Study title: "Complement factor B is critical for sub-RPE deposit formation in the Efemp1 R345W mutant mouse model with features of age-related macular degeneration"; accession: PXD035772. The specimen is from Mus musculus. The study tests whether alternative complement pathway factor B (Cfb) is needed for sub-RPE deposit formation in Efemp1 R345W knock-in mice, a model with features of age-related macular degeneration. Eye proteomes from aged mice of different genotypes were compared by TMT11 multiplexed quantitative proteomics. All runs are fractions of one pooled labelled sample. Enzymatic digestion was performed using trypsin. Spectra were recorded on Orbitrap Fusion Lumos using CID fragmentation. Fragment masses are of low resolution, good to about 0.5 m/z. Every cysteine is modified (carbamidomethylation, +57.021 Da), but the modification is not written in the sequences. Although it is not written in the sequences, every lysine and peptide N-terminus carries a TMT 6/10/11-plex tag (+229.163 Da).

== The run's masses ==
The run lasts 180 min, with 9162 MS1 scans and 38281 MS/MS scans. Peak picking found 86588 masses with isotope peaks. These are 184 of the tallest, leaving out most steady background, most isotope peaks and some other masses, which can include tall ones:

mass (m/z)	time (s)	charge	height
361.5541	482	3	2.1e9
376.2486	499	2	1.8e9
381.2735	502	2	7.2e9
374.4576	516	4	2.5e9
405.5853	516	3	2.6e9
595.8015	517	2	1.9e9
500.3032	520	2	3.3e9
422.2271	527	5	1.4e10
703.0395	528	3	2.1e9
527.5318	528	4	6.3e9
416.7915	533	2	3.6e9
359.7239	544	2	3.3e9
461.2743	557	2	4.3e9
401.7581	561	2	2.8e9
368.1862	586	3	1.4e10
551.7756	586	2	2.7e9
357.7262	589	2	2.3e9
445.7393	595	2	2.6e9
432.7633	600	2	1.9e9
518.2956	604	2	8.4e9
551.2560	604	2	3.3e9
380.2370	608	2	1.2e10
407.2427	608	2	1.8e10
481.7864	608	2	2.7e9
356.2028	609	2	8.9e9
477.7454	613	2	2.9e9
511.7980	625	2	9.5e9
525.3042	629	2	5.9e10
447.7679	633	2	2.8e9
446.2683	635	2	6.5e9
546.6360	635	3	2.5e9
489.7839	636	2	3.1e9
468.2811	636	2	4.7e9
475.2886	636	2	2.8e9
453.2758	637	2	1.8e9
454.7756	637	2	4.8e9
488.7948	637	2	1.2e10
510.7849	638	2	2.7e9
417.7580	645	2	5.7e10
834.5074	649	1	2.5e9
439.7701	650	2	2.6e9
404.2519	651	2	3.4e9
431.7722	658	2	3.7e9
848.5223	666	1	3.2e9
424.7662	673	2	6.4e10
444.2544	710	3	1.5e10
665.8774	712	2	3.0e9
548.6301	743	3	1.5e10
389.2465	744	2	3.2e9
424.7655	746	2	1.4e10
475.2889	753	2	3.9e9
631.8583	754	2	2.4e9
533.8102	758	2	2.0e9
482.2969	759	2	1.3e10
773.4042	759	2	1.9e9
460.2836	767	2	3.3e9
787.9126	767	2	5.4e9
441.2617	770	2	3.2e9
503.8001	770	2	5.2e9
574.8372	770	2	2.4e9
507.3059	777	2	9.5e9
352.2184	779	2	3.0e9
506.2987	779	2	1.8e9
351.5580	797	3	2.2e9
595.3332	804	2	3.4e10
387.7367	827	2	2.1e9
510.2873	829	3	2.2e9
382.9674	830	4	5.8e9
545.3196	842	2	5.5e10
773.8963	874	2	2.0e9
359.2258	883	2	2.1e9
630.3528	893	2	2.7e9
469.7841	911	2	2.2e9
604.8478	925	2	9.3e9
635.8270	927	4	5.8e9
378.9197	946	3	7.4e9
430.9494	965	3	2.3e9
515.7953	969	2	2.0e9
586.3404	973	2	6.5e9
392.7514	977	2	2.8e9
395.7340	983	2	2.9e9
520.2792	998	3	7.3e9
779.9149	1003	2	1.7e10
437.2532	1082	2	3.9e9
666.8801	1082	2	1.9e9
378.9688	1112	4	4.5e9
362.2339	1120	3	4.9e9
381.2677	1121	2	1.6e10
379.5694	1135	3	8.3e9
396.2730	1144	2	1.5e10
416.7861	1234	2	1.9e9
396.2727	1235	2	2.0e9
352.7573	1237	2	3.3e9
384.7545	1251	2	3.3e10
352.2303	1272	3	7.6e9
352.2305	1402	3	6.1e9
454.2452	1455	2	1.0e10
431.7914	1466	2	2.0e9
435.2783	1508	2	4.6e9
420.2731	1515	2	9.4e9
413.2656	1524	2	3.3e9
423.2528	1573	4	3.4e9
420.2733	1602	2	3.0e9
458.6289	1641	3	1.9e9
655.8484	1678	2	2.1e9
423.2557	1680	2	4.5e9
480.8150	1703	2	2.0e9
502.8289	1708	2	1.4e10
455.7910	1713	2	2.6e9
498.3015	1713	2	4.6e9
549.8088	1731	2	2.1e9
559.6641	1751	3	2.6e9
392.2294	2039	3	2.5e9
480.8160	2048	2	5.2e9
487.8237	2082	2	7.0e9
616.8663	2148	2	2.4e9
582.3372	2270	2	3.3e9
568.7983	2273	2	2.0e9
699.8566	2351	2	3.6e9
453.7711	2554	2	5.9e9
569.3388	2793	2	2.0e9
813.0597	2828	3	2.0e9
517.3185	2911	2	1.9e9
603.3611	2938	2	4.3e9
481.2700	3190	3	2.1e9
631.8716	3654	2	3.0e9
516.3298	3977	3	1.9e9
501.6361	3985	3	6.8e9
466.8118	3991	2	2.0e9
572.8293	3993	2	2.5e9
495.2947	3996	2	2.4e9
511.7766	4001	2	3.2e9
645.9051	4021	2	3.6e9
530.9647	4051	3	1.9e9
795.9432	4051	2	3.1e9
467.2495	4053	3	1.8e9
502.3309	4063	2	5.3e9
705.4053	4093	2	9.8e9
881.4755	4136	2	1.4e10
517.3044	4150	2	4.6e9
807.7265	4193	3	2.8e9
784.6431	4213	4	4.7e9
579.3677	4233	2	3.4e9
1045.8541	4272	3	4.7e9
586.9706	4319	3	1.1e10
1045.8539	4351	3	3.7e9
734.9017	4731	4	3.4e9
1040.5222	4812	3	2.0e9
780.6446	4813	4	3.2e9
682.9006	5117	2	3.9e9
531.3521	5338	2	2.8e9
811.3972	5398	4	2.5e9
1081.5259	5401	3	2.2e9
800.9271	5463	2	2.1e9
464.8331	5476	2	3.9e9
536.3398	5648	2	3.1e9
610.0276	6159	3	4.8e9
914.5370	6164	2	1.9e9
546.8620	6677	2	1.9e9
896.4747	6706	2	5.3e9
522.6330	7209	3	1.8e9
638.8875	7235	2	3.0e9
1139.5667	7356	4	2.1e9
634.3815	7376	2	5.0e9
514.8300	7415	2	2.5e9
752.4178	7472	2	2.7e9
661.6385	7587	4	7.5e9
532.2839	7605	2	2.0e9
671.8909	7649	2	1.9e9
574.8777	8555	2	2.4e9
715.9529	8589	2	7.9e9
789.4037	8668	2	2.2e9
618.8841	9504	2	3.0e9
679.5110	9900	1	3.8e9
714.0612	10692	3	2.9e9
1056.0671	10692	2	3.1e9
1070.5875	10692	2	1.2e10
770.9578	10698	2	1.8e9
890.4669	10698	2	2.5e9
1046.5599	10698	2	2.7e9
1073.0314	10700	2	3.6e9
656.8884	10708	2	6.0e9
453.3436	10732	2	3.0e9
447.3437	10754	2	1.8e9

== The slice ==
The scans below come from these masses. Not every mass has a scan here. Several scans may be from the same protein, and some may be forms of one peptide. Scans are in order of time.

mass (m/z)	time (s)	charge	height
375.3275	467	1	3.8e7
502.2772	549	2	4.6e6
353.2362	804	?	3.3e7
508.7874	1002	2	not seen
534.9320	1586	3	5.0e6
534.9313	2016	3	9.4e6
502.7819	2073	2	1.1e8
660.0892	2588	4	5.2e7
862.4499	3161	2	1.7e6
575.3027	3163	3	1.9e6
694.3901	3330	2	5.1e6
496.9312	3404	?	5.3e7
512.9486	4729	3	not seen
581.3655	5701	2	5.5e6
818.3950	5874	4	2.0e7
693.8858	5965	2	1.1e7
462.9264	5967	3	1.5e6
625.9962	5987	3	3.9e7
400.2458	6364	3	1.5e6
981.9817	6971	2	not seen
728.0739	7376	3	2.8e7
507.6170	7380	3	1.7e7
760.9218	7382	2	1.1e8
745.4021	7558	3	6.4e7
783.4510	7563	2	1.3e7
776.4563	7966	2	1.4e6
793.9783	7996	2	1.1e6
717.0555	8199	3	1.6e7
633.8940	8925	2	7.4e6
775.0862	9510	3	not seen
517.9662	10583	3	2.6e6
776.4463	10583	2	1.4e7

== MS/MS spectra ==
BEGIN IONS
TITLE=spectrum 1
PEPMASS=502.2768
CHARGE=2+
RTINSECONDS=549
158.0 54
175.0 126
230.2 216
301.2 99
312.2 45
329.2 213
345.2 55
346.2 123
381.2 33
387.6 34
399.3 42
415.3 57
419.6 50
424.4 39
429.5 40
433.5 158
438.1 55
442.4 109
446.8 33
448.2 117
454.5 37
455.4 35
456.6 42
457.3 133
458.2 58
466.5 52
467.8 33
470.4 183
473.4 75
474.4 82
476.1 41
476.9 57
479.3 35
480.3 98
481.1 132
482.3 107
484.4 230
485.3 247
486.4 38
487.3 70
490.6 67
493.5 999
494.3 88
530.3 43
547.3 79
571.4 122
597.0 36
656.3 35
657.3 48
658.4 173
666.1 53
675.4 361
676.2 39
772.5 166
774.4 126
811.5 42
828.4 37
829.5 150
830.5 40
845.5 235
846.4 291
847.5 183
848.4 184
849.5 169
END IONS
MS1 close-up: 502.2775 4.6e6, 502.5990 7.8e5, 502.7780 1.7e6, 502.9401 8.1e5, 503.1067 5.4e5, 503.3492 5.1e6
Best match: VQNSNGR
Est. probability: 99%
Source protein: Protein OSCP1 (Oscp1, Q8BHW2)
Matched peaks: 158.0 y1-NH3+ | 175.0 y1+ | 301.2 a1+ | 329.2 b1+ | 346.2 y3+ | 415.3 y4-H2O+ | 457.3 b2+ | 493.5 p-H2O++ | 530.3 y5-NH3+ | 547.3 y5+ | 571.4 b3+ | 657.3 y6-H2O+ | 658.4 b4+ | 675.4 y6+ | 676.2 y6+ 13C | 772.5 b5+ | 811.5 b6-H2O+ | 829.5 b6+ | 830.5 b6+ 13C

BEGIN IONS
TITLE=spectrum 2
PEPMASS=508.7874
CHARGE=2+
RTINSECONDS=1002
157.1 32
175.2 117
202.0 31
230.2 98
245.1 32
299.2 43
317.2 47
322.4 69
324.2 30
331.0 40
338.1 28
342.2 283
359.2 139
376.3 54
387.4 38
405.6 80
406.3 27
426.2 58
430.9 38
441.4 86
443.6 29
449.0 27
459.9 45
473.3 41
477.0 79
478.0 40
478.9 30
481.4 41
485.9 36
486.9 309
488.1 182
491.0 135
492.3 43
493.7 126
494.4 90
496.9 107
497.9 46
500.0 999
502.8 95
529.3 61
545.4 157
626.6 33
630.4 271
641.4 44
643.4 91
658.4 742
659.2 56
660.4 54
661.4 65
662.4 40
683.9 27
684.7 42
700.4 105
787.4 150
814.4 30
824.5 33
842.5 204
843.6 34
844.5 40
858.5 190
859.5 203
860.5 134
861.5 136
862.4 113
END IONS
Best match: SGNGIPSR
Est. probability: 98%
Source protein: Ubiquitin conjugation factor E4 A (Ube4a, E9Q735)
Matched peaks: 157.1 y1-H2O+ | 175.2 y1+ | 317.2 b1+ | 342.2 y3-NH3+ | 359.2 y3+ | 500.0 p-H2O++ | 529.3 y5+ | 545.4 b4+ | 641.4 b5-NH3+ | 643.4 y6+ | 658.4 b5+ | 659.2 b5+ 13C | 700.4 y7+ | 824.5 b7-H2O+ | 842.5 b7+ | 843.6 b7+ 13C

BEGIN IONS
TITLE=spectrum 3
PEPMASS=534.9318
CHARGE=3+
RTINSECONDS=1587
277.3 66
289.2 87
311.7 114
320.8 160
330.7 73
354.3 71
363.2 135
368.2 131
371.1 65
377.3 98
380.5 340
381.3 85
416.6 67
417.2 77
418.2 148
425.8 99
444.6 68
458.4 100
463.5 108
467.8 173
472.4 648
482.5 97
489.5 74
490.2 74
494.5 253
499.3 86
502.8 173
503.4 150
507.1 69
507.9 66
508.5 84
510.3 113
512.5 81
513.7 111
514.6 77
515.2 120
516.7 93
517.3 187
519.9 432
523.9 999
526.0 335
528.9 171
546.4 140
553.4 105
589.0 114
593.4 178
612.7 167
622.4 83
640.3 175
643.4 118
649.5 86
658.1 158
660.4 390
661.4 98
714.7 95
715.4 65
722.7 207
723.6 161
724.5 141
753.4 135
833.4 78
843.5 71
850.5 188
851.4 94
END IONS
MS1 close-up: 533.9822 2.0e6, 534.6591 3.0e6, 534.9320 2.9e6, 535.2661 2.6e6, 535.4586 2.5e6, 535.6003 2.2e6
Best match: HGESLW[Trp->Kynurenin]NQENR
Est. probability: 90%
Source protein: Phosphoglycerate mutase 2 (Pgam2, O70250)
Matched peaks: 277.3 b3++ | 289.2 y2+ | 320.8 b4++ | 330.7 y5++ | 377.3 b5++ | 418.2 y3+ | 425.8 y6++ | 472.4 b6++ | 482.5 y7++ | 526.0 y8++ | 546.4 y4+ | 553.4 b3+ | 593.4 b8++ | 622.4 b4-H2O+ | 640.3 b4+ | 658.1 b9++ | 660.4 y5+ | 661.4 y5+ 13C | 753.4 b5+ | 833.4 y6-NH3+ | 850.5 y6+ | 851.4 y6+ 13C

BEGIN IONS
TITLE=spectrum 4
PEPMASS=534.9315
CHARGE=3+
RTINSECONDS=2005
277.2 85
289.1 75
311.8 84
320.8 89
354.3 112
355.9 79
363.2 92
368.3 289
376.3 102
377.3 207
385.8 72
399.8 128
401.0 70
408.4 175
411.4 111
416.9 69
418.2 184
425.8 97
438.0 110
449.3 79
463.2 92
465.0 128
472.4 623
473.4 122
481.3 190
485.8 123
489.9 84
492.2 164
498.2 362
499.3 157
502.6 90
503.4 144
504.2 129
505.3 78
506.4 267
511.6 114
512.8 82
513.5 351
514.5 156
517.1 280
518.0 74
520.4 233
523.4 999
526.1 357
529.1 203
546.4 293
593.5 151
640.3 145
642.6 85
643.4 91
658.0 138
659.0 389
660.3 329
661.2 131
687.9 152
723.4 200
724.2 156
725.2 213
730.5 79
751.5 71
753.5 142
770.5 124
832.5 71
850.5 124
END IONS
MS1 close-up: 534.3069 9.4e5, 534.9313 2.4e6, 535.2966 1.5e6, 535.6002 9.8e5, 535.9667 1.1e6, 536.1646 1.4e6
The same precursor as scan 3, but 7 min later. Shared peaks include that scan's b9++, y2+, y3+, y4+, y5+, y6+, y6++ and y8++.
Best match: HGESLW[Trp->Kynurenin]NQENR
Est. probability: 90%
Source protein: Phosphoglycerate mutase 2 (Pgam2, O70250)
Matched peaks: 277.2 b3++ | 289.1 y2+ | 320.8 b4++ | 377.3 b5++ | 416.9 y6-H2O++ | 418.2 y3+ | 425.8 y6++ | 472.4 b6++ | 526.1 y8++ | 546.4 y4+ | 593.5 b8++ | 640.3 b4+ | 658.0 b9++ | 660.3 y5+ | 661.2 y5+ 13C | 753.5 b5+ | 832.5 y6-H2O+ | 850.5 y6+

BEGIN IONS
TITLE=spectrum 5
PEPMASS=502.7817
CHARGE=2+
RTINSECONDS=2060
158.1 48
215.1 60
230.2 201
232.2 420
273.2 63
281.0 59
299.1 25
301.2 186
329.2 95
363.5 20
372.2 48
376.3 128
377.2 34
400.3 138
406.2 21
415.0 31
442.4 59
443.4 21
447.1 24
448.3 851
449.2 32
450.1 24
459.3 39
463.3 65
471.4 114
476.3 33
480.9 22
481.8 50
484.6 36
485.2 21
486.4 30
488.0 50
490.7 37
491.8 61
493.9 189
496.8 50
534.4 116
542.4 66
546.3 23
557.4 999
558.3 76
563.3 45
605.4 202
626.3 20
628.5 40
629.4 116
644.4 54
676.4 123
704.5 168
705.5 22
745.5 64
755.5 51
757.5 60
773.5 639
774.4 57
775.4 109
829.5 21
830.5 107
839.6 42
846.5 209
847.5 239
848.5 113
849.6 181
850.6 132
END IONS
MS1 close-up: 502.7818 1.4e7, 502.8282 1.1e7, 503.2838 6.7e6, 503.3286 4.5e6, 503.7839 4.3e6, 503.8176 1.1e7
Best match: VLDSEGR
Est. probability: 99%
Source protein: EMILIN-1 (Emilin1, Q99K41) (or a close relative)
Matched peaks: 158.1 y1-NH3+ | 215.1 y2-NH3+ | 232.2 y2+ | 301.2 a1+ | 329.2 b1+ | 442.4 b2+ | 443.4 b2+ 13C | 448.3 y4+ | 449.2 y4+ 13C | 493.9 p-H2O++ | 546.3 y5-NH3+ | 557.4 b3+ | 558.3 b3+ 13C | 563.3 y5+ | 626.3 b4-H2O+ | 644.4 b4+ | 676.4 y6+ | 755.5 b5-H2O+ | 773.5 b5+ | 774.4 b5+ 13C | 830.5 b6+

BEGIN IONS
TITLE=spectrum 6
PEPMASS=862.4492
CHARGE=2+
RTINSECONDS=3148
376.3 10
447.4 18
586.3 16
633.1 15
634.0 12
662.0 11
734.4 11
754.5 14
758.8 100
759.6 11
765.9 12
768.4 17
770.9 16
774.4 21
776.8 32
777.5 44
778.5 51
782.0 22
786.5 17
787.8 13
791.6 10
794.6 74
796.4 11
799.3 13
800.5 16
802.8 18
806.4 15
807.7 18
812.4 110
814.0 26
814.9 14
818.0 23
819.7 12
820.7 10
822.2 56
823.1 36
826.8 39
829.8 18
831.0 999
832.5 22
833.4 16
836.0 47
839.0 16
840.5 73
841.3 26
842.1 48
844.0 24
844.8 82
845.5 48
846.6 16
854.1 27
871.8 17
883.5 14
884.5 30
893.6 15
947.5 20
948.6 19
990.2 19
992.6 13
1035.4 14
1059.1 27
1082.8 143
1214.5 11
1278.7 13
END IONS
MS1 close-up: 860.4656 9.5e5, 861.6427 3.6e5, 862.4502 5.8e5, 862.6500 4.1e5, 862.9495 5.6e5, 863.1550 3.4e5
Best match: VQEM[Oxidation]VDSNEAK
Est. probability: 90%
Source protein: GTPase-activating protein and VPS9 domain-containing protein 1 (Gapvd1, Q6PAR5)
Matched peaks: 777.5 y5+ | 832.5 b5+ | 947.5 b6+

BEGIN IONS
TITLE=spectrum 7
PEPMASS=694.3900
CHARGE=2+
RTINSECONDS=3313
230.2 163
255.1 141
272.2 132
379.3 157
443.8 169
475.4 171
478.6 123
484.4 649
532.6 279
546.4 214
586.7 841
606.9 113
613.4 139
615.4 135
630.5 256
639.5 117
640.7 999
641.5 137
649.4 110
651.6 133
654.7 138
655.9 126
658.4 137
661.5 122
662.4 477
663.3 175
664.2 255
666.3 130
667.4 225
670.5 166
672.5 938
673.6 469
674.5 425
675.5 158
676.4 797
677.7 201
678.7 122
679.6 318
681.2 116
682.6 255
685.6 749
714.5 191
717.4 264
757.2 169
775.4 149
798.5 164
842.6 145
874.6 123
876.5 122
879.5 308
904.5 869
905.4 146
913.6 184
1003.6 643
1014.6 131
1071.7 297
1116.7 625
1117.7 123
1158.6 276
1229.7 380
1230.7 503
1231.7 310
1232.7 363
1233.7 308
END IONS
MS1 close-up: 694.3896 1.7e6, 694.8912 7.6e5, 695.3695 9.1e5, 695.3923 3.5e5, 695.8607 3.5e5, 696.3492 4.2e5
Best match: SGTAQTEVLPR
Est. probability: 99%
Source protein: ADAMTS-like protein 4 (Adamtsl4, Q80T21)
Matched peaks: 272.2 y2+ | 475.4 b3+ | 484.4 y4+ | 546.4 b4+ | 613.4 y5+ | 685.6 p-H2O++ | 714.5 y6+ | 775.4 b6+ | 842.6 y7+ | 876.5 a7+ | 904.5 b7+ | 905.4 b7+ 13C | 913.6 y8+ | 1003.6 b8+ | 1014.6 y9+ | 1071.7 y10+ | 1116.7 b9+ | 1117.7 b9+ 13C

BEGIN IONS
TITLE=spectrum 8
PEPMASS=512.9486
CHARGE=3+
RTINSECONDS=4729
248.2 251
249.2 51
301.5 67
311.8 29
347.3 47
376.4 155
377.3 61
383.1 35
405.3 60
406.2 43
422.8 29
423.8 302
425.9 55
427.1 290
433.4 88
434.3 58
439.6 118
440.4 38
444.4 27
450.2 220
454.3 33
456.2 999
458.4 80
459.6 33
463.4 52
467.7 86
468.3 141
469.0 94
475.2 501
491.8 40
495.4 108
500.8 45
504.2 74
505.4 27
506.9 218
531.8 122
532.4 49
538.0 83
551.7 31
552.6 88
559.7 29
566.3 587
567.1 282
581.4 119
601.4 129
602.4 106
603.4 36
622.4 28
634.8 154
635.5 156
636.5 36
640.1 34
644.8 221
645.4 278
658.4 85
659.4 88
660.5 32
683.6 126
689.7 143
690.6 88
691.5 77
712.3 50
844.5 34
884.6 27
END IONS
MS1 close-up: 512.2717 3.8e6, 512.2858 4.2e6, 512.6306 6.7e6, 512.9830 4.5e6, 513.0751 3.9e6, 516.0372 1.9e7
Best match: NEELEAM[Oxidation]VK
Est. probability: 99%
Source protein: Myosin regulatory light chain 10 (Myl10, Q62082)
Matched peaks: 347.3 y4++ | 376.4 y1+ | 422.8 b5++ | 456.2 b2-NH3+ | 458.4 b6++ or y2-NH3+ | 468.3 y6++ | 475.2 y2+ | 531.8 b7++ | 581.4 b8++ | 622.4 y3+ | 844.5 b5+

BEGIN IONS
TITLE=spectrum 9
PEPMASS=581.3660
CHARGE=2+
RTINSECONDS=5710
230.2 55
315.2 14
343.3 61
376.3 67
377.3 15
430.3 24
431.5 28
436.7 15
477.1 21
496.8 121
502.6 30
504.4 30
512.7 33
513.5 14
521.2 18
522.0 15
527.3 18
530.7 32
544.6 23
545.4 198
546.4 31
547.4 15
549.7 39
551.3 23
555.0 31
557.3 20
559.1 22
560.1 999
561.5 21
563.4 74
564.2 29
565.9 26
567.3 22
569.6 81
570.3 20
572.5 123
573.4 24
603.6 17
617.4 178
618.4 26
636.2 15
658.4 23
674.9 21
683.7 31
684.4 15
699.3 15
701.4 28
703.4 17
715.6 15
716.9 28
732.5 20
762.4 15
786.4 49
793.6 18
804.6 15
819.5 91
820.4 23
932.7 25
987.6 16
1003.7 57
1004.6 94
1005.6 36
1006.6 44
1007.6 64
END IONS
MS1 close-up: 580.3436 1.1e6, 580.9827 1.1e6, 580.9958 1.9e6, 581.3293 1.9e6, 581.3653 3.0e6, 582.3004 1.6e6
Best match: LSDAVAK
Est. probability: 90%
Other contenders: SLDIGAK, 5%
The fragments do not clearly separate these candidates.
Source protein: NAD(P)H oxidase (H2O2-forming) (Duox2, A0A494BAW1)
Matched peaks (top candidate): 343.3 b1+ | 376.3 y1+ | 377.3 y1+ 13C | 545.4 b3+ | 546.4 y3+ | 547.4 y3+ 13C | 572.5 p-H2O++ | 617.4 y4+ | 618.4 y4+ 13C | 732.5 y5+ | 786.4 b6+ | 819.5 y6+ | 820.4 y6+ 13C

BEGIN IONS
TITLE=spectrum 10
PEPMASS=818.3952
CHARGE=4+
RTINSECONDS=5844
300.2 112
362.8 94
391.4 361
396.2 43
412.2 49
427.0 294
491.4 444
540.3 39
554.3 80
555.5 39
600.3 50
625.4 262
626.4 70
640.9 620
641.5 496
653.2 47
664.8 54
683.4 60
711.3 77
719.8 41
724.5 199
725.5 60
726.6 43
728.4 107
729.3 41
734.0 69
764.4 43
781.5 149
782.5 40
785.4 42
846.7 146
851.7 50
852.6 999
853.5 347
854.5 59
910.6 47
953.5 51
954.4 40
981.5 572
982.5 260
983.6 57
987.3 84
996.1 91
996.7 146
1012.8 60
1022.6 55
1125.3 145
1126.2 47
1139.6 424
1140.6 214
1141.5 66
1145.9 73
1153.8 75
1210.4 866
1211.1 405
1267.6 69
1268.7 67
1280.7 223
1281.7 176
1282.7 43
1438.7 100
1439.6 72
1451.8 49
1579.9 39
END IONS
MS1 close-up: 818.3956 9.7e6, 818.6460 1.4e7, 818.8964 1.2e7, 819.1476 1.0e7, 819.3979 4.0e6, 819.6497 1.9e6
Best match: unidentified

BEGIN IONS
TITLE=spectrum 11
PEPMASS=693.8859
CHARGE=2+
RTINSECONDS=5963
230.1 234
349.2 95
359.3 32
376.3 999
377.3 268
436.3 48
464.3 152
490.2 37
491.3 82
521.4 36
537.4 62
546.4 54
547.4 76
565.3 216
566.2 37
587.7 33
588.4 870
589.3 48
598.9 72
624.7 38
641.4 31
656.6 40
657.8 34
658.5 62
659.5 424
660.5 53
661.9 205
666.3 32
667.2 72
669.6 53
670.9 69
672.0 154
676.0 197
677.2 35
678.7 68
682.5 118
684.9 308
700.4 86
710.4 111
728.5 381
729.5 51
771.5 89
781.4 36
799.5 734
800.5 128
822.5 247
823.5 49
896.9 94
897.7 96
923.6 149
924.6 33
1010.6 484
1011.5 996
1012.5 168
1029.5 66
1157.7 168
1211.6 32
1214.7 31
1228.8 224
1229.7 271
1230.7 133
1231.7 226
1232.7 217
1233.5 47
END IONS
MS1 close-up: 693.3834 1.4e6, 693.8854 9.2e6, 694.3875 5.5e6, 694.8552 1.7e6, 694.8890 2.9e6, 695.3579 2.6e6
Best match: FSTYAPDK
Est. probability: 99%
Source protein: Zinc finger CCCH domain-containing protein 15 (Zc3h15, Q3TIV5)
Matched peaks: 349.2 a1+ | 359.3 y1-NH3+ | 376.3 y1+ | 377.3 b1+ | 436.3 a2+ | 464.3 b2+ | 491.3 y2+ | 537.4 a3+ | 547.4 b3-H2O+ | 565.3 b3+ | 566.2 b3+ 13C | 588.4 y3+ | 589.3 y3+ 13C | 641.4 y4-H2O+ | 659.5 y4+ | 660.5 y4+ 13C | 684.9 p-H2O++ | 700.4 a4+ | 710.4 b4-H2O+ | 728.5 b4+ | 729.5 b4+ 13C | 771.5 a5+ | 781.4 b5-H2O+ | 799.5 b5+ | 800.5 b5+ 13C | 822.5 y5+ | 823.5 y5+ 13C | 923.6 y6+ | 924.6 y6+ 13C | 1010.6 y7+ | 1011.5 b7+ | 1012.5 b7+ 13C

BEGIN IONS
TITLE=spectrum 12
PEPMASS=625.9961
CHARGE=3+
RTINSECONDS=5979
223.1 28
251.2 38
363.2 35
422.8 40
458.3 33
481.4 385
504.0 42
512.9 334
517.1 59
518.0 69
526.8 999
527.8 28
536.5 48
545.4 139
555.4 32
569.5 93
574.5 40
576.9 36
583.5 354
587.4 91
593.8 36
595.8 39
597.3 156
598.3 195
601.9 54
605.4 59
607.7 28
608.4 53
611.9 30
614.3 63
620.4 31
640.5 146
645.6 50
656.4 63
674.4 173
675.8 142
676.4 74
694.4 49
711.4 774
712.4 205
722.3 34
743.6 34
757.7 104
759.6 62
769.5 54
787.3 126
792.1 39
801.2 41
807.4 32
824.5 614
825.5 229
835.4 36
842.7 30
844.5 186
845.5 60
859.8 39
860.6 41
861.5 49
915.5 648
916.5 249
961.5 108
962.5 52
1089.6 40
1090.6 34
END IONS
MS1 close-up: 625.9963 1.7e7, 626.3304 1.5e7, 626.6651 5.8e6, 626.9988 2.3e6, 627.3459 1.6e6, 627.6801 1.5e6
Best match: EVESIGAHLNAYSTR
Est. probability: 99%
Source protein: Cytochrome b-c1 complex subunit 1, mitochondrial (Uqcrc1, Q9CZ13)
Matched peaks: 363.2 y3+ | 481.4 y8++ | 526.8 b8++ | 545.4 y10++ | 583.5 b9++ | 587.4 b3+ | 597.3 y5+ | 601.9 y11++ | 640.5 b10++ | 645.6 y12++ | 656.4 b4-H2O+ | 674.4 b4+ | 675.8 b11++ | 711.4 y6+ | 712.4 y6+ 13C | 757.7 b12++ | 769.5 b5-H2O+ | 787.3 b5+ | 807.4 y7-NH3+ | 824.5 y7+ | 825.5 y7+ 13C | 844.5 b6+ | 845.5 b6+ 13C | 915.5 b7+ | 916.5 b7+ 13C | 961.5 y8+ | 962.5 y8+ 13C | 1089.6 y10+ | 1090.6 y10+ 13C

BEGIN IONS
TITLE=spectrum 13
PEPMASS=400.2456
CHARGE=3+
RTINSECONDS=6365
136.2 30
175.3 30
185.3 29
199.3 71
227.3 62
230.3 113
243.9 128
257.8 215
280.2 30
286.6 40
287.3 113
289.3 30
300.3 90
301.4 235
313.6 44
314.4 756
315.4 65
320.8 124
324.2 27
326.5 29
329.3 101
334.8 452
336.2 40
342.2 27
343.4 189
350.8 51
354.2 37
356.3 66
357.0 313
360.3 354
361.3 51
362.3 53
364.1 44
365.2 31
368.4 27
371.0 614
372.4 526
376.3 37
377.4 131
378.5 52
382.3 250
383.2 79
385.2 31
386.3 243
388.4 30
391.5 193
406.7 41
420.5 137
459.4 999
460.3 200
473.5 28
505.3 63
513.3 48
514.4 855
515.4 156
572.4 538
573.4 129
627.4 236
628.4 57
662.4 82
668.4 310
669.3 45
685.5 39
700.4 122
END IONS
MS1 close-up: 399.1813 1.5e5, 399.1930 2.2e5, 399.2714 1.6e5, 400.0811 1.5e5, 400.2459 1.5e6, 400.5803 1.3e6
Best match: FHLLVANR
Est. probability: 99%
Source protein: TOM1-like protein 2 (Tom1l2, Q5SRX1)
Matched peaks: 175.3 y1+ | 230.3 y4++ | 257.8 b2++ | 289.3 y2+ | 314.4 b3++ | 343.4 y6++ | 360.3 y3+ | 361.3 y3+ 13C | 371.0 b4++ | 377.4 b1+ | 420.5 b5++ | 459.4 y4+ | 460.3 y4+ 13C | 514.4 b2+ | 515.4 b2+ 13C | 572.4 y5+ | 573.4 y5+ 13C | 627.4 b3+ | 628.4 b3+ 13C | 685.5 y6+

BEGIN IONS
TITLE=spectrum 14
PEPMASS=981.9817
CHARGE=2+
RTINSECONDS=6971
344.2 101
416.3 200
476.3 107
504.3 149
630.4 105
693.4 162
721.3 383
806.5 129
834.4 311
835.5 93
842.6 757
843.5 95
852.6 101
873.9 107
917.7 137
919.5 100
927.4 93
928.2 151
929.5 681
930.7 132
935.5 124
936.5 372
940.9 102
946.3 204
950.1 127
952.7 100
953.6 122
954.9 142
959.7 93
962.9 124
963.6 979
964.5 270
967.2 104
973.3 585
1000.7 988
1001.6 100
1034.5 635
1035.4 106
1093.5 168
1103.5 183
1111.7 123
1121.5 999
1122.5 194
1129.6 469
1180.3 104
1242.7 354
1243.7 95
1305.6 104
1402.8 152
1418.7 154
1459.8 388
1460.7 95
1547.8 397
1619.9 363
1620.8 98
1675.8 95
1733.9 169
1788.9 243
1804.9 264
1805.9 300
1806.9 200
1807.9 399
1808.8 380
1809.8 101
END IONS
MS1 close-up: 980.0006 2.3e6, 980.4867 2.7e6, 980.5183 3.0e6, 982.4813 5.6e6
Best match: NCGCLEASPSLEQLR
Est. probability: 99%
Source protein: Arginine--tRNA ligase, cytoplasmic (Rars1, Q9D0I9)
Matched peaks: 344.2 b1+ | 416.3 y3+ | 476.3 a2+ | 504.3 b2+ | 693.4 a4+ | 721.3 b4+ | 806.5 a5+ | 834.4 b5+ | 835.5 b5+ 13C | 842.6 y7+ | 843.5 y7+ 13C | 929.5 y8+ | 930.7 y8+ 13C | 935.5 a6+ | 946.3 b6-NH3+ | 963.6 b6+ | 964.5 b6+ 13C | 973.3 p-H2O++ | 1000.7 y9+ | 1001.6 y9+ 13C | 1034.5 b7+ | 1035.4 b7+ 13C | 1093.5 a8+ | 1103.5 b8-H2O+ | 1121.5 b8+ | 1122.5 b8+ 13C | 1129.6 y10+ | 1242.7 y11+ | 1243.7 y11+ 13C | 1305.6 b10+ | 1402.8 y12+ | 1418.7 b11+ | 1459.8 y13+ | 1460.7 y13+ 13C | 1547.8 b12+ | 1619.9 y14+ | 1620.8 y14+ 13C | 1675.8 b13+ | 1788.9 b14+

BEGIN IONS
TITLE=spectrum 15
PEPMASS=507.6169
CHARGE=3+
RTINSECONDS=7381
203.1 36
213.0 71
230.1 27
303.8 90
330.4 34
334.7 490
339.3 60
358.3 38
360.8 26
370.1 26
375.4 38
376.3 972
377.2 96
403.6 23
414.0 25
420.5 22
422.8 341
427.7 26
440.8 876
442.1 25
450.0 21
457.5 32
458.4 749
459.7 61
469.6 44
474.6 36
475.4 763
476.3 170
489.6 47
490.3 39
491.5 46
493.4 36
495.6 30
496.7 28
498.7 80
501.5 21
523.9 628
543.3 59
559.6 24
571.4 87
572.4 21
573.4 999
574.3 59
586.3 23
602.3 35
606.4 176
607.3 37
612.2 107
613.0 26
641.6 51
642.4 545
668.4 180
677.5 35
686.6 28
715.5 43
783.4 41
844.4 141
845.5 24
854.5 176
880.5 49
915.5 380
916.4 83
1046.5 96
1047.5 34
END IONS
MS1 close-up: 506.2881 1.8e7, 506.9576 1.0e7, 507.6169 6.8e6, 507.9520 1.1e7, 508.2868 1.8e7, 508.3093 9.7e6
Compared with scan 8, the neutral mass is about 16.00 Da lighter. The peaks in common include that scan's b5+, b5++, y1+ and y2+. Shifted by that mass, divided by the ion's charge: scan 8's b7++ to 523.9, b8++ to 573.4, y3+ to 606.4, y4++ to 339.3.
Best match: NEELEAMVK
Est. probability: 99%
Source protein: Myosin regulatory light chain 10 (Myl10, Q62082)
Matched peaks: 303.8 y3++ | 339.3 y4++ | 376.3 y1+ | 377.2 y1+ 13C | 422.8 b5++ | 458.4 b6++ | 475.4 y2+ | 476.3 y2+ 13C | 523.9 b7++ | 573.4 b8++ | 602.3 b3+ | 606.4 y3+ | 607.3 y3+ 13C | 677.5 y4+ | 715.5 b4+ | 844.4 b5+ | 845.5 b5+ 13C | 915.5 b6+ | 916.4 b6+ 13C | 1046.5 b7+ | 1047.5 b7+ 13C

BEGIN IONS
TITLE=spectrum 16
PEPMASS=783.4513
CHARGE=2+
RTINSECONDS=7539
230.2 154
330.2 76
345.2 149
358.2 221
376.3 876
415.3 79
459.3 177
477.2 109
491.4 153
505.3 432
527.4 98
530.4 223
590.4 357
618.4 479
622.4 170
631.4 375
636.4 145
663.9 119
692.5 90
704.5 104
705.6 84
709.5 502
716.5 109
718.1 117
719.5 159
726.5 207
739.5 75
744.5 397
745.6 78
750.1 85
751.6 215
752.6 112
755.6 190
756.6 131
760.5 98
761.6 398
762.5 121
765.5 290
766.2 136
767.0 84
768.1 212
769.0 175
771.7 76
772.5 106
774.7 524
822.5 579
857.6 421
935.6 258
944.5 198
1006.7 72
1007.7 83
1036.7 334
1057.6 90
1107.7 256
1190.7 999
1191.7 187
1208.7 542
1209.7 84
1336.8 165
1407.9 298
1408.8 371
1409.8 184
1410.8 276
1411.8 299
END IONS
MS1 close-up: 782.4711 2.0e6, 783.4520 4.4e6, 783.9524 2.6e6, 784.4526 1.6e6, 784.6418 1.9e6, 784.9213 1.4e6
Best match: QTATILSMDK
Est. probability: 99%
Source protein: GTP-binding protein 1 (Gtpbp1, O08582)
Matched peaks: 330.2 a1+ | 358.2 b1+ | 376.3 y1+ | 459.3 b2+ | 491.4 y2+ | 530.4 b3+ | 622.4 y3+ | 631.4 b4+ | 709.5 y4+ | 716.5 a5+ | 726.5 b5-H2O+ | 744.5 b5+ | 745.6 b5+ 13C | 774.7 p-H2O++ | 822.5 y5+ | 857.6 b6+ | 935.6 y6+ | 944.5 b7+ | 1036.7 y7+ | 1057.6 b8-H2O+ | 1107.7 y8+ | 1190.7 b9+ | 1208.7 y9+ | 1209.7 y9+ 13C

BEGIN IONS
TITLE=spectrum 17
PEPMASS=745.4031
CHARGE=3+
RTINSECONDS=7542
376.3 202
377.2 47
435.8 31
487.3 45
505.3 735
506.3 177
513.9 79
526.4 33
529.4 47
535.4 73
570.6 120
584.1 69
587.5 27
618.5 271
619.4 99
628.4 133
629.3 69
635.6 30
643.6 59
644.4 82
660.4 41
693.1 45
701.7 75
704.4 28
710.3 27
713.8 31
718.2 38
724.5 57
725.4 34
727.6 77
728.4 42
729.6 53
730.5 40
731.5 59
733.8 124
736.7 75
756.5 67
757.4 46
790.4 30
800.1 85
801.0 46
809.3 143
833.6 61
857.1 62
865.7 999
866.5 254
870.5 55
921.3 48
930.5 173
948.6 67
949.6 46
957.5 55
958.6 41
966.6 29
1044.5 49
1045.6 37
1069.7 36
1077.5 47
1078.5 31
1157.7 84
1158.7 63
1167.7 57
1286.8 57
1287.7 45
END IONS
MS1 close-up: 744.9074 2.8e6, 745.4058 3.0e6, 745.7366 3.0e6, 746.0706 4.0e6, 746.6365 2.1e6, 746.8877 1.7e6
Best match: ADIVQNSSLEDSQIEK
Est. probability: 99%
Source protein: Cytochrome b-c1 complex subunit 1, mitochondrial (Uqcrc1, Q9CZ13)
Matched peaks: 376.3 y1+ | 377.2 y1+ 13C | 487.3 y2-H2O+ | 505.3 y2+ | 506.3 y2+ 13C | 529.4 b3+ | 570.6 b9-H2O++ | 618.5 y3+ | 619.4 y3+ 13C | 628.4 b4+ | 629.3 b4+ 13C | 756.5 b5+ | 800.1 b13-H2O++ | 809.3 b13++ | 833.6 y5+ | 865.7 b14++ | 870.5 b6+ | 930.5 b15++ or y6-H2O+ | 948.6 y6+ | 949.6 y6+ 13C | 957.5 b7+ | 958.6 b7+ 13C | 1044.5 b8+ | 1045.6 b8+ 13C | 1077.5 y7+ | 1078.5 y7+ 13C | 1157.7 b9+ | 1158.7 b9+ 13C | 1286.8 b10+ | 1287.7 b10+ 13C

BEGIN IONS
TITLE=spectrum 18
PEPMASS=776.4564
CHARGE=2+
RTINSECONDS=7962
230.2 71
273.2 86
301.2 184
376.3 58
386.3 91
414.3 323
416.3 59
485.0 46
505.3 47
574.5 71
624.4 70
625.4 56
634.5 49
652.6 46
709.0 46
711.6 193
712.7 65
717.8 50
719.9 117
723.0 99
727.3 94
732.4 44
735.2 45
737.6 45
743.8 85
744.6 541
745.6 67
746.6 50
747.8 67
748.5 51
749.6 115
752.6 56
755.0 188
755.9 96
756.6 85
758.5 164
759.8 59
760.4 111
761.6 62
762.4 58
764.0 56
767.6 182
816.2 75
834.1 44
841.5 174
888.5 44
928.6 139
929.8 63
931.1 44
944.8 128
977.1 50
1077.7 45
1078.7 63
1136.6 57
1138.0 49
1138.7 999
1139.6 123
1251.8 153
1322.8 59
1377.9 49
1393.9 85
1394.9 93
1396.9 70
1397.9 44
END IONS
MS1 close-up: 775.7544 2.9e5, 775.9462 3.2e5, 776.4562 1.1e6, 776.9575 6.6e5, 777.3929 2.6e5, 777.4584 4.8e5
Best match: ALPLSPAQELQR
Est. probability: 99%
Source protein: Ras and Rab interactor 1 (Rin1, Q921Q7)
Matched peaks: 273.2 a1+ | 301.2 b1+ | 386.3 a2+ | 414.3 b2+ | 416.3 y3+ | 624.4 b4+ | 711.6 b5+ | 712.7 b5+ 13C | 744.6 y6+ | 745.6 y6+ 13C | 767.6 p-H2O++ | 841.5 y7+ | 928.6 y8+ | 1136.6 b9+ | 1138.7 y10+ | 1139.6 y10+ 13C | 1251.8 y11+ | 1377.9 b11+

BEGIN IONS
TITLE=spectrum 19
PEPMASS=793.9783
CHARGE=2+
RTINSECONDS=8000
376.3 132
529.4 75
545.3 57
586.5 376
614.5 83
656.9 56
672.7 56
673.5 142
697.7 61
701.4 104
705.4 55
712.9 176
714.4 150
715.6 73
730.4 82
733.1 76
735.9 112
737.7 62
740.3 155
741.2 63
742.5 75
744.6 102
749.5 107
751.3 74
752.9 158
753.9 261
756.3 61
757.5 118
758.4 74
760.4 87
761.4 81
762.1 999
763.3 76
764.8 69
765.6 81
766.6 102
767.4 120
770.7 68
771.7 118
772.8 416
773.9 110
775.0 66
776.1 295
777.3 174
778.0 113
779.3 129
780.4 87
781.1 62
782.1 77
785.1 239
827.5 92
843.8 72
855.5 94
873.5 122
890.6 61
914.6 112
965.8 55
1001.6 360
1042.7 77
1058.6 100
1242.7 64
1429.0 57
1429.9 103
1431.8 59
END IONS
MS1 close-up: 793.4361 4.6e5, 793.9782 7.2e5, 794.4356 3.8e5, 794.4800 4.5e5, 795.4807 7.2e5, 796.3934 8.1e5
Best match: DSLQSLQPLK
Est. probability: 99%
Source protein: Signal-induced proliferation-associated 1-like protein 3 (Sipa1l3, G3X9J0)
Matched peaks: 376.3 y1+ | 545.3 b3+ | 586.5 y3+ | 673.5 b4+ | 714.4 y4+ | 742.5 b5-H2O+ | 760.4 b5+ | 785.1 p-H2O++ | 827.5 y5+ | 855.5 b6-H2O+ | 873.5 b6+ | 914.6 y6+ | 1001.6 b7+ | 1042.7 y7+ | 1242.7 y9+

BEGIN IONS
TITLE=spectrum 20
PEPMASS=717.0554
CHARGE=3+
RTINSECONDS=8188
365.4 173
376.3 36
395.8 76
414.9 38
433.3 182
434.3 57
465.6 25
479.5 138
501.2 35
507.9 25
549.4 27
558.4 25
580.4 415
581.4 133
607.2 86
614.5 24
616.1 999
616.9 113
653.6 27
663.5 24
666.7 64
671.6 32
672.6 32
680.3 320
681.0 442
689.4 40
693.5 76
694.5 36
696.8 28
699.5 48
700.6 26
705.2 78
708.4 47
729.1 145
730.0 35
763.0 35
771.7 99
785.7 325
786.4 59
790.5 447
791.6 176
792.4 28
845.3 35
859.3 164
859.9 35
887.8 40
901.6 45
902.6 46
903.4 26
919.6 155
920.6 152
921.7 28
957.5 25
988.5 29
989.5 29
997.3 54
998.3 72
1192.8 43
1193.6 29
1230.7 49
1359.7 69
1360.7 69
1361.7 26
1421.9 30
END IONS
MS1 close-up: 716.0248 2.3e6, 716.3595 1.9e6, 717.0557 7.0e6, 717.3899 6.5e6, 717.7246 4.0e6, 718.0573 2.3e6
Best match: RDLDVEGTDEPIFGK
Est. probability: 99%
Source protein: Exosome RNA helicase MTR4 (Mtrex, Q9CZU3)
Matched peaks: 365.4 b4++ | 376.3 y1+ | 395.8 y5++ | 433.3 y2+ | 434.3 y2+ 13C | 479.5 b6++ | 501.2 b2+ | 507.9 b7++ | 558.4 b8++ | 580.4 y3+ | 581.4 y3+ 13C | 607.2 b9-H2O++ or b9-NH3++ | 614.5 b3+ | 616.1 b9++ | 680.3 b10++ | 693.5 y4+ | 694.5 y4+ 13C | 729.1 b11++ | 785.7 b12++ | 790.5 y5+ | 791.6 y5+ 13C | 859.3 b13++ | 901.6 y6-H2O+ | 902.6 y6-NH3+ | 903.4 y6-NH3+ 13C | 919.6 y6+ | 957.5 b6+ | 1192.8 y9+ | 1193.6 y9+ 13C | 1230.7 b9+ | 1359.7 b10+ | 1360.7 b10+ 13C

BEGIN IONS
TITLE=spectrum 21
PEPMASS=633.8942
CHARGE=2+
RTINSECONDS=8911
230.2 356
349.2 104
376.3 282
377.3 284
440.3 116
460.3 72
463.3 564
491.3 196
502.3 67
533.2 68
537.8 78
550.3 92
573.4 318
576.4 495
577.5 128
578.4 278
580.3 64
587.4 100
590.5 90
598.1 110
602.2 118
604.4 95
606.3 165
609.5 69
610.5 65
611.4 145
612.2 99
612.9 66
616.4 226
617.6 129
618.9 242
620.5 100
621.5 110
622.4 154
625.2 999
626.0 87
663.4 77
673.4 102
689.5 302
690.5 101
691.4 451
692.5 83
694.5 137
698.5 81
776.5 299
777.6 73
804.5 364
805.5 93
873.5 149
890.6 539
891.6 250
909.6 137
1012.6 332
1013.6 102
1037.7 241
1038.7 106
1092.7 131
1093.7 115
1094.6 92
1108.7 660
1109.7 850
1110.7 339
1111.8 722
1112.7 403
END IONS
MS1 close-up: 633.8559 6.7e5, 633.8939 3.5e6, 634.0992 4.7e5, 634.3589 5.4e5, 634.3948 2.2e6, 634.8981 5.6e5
Best match: FLNSISK
Est. probability: 90%
Matched peaks: 349.2 a1+ | 376.3 y1+ | 377.3 b1+ | 463.3 y2+ | 576.4 y3+ or a3+ | 587.4 b3-NH3+ | 604.4 b3+ | 625.2 p-H2O++ | 673.4 b4-H2O+ | 691.4 b4+ | 692.5 b4+ 13C | 776.5 a5+ | 804.5 b5+ | 805.5 b5+ 13C | 873.5 b6-H2O+ or y6-NH3+ | 890.6 y6+

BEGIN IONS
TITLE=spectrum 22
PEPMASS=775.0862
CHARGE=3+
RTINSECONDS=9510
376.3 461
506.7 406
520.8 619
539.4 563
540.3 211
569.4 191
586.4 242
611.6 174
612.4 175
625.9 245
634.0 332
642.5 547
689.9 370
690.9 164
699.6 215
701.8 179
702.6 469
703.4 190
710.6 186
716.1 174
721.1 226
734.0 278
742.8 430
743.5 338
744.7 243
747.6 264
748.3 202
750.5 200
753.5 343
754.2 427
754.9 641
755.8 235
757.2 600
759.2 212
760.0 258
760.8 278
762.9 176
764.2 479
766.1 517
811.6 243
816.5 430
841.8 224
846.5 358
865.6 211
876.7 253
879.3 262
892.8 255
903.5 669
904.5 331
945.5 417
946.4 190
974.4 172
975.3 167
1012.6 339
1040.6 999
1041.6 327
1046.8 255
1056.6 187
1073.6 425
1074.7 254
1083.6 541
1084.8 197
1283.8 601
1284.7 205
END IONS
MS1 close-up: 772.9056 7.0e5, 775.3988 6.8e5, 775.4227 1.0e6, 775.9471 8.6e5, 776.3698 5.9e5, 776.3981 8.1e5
Best match: ENILFGHPLQENYYK
Est. probability: 99%
Source protein: Multidrug resistance-associated protein 1 (Abcc1, O35379)
Matched peaks: 376.3 y1+ | 520.8 b7++ | 539.4 y2+ | 540.3 y2+ 13C | 569.4 b8++ or b3-NH3+ | 586.4 b3+ | 625.9 b9++ | 642.5 y8++ | 689.9 b10++ | 702.6 y3+ | 703.4 y3+ 13C | 811.6 b12++ | 816.5 y4+ | 846.5 b5+ | 903.5 b6+ | 904.5 b6+ 13C | 945.5 y5+ | 946.4 y5+ 13C | 1040.6 b7+ | 1041.6 b7+ 13C | 1056.6 y6-NH3+ | 1073.6 y6+ | 1074.7 y6+ 13C | 1283.8 y8+ | 1284.7 y8+ 13C

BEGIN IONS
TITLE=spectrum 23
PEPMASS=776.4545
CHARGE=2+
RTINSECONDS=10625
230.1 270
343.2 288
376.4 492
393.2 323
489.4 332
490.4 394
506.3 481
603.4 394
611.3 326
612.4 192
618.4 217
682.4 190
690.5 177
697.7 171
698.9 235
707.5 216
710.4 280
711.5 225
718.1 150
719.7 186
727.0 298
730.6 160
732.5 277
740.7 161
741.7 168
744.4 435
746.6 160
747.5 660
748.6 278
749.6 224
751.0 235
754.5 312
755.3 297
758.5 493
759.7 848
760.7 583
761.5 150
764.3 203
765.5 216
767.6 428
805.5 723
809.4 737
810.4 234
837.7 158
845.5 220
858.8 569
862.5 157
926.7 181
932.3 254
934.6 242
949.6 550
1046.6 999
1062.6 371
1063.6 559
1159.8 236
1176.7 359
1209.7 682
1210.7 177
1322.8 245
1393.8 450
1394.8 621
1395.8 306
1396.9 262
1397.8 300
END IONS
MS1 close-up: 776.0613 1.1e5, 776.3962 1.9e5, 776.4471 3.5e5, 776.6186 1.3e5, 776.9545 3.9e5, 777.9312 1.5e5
Best match: LFLSDEELK
Est. probability: 99%
Source protein: Transient receptor potential cation channel subfamily M member 1 (Trpm1, Q2TV84)
Matched peaks: 343.2 b1+ | 376.4 y1+ | 489.4 y2+ | 490.4 b2+ | 603.4 b3+ | 618.4 y3+ | 690.5 b4+ | 730.6 y4-NH3+ | 747.5 y4+ | 748.6 y4+ 13C | 767.6 p-H2O++ | 805.5 b5+ | 845.5 y5-NH3+ | 862.5 y5+ | 934.6 b6+ | 949.6 y6+ | 1062.6 y7+ | 1063.6 b7+ | 1176.7 b8+ | 1209.7 y8+ | 1210.7 y8+ 13C

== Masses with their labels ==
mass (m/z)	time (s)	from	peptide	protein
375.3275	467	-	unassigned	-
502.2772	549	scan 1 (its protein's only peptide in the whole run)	VQNSNGR	Oscp1 (rests on one peptide)
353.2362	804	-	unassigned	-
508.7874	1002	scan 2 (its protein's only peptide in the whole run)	SGNGIPSR	Ube4a (rests on one peptide)
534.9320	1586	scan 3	HGESLW[Trp->Kynurenin]NQENR	Pgam2
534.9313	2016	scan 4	HGESLW[Trp->Kynurenin]NQENR	Pgam2
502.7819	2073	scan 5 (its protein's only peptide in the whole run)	VLDSEGR	Emilin1 (or a close relative) (rests on one peptide)
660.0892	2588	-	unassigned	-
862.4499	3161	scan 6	VQEM[Oxidation]VDSNEAK	Gapvd1
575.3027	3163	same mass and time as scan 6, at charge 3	VQEM[Oxidation]VDSNEAK	Gapvd1
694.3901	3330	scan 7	SGTAQTEVLPR	Adamtsl4
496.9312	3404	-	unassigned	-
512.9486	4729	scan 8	NEELEAM[Oxidation]VK	Myl10
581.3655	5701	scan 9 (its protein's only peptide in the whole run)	LSDAVAK	Duox2 (rests on one peptide)
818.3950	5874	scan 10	unassigned	-
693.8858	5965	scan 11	FSTYAPDK	Zc3h15
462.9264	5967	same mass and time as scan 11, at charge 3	FSTYAPDK	Zc3h15
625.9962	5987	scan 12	EVESIGAHLNAYSTR	Uqcrc1
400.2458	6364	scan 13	FHLLVANR	Tom1l2
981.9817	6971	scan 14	NCGCLEASPSLEQLR	Rars1
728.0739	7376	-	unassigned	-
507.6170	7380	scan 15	NEELEAMVK	Myl10
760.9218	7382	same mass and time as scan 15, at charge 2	NEELEAMVK	Myl10
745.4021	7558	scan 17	ADIVQNSSLEDSQIEK	Uqcrc1
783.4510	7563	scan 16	QTATILSMDK	Gtpbp1
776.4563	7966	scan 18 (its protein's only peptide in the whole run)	ALPLSPAQELQR	Rin1 (rests on one peptide)
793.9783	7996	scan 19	DSLQSLQPLK	Sipa1l3
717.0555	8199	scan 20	RDLDVEGTDEPIFGK	Mtrex
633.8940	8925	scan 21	FLNSISK	-
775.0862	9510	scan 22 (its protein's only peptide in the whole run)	ENILFGHPLQENYYK	Abcc1 (rests on one peptide)
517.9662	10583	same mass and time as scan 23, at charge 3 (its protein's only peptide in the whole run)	LFLSDEELK	Trpm1 (rests on one peptide)
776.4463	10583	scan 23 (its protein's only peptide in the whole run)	LFLSDEELK	Trpm1 (rests on one peptide)

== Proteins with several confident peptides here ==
- Scans 12 and 17: 2 peptides of Cytochrome b-c1 complex subunit 1, mitochondrial (Uqcrc1, Q9CZ13). These scans cover residues 112-126 and 148-163 of its 480 residues.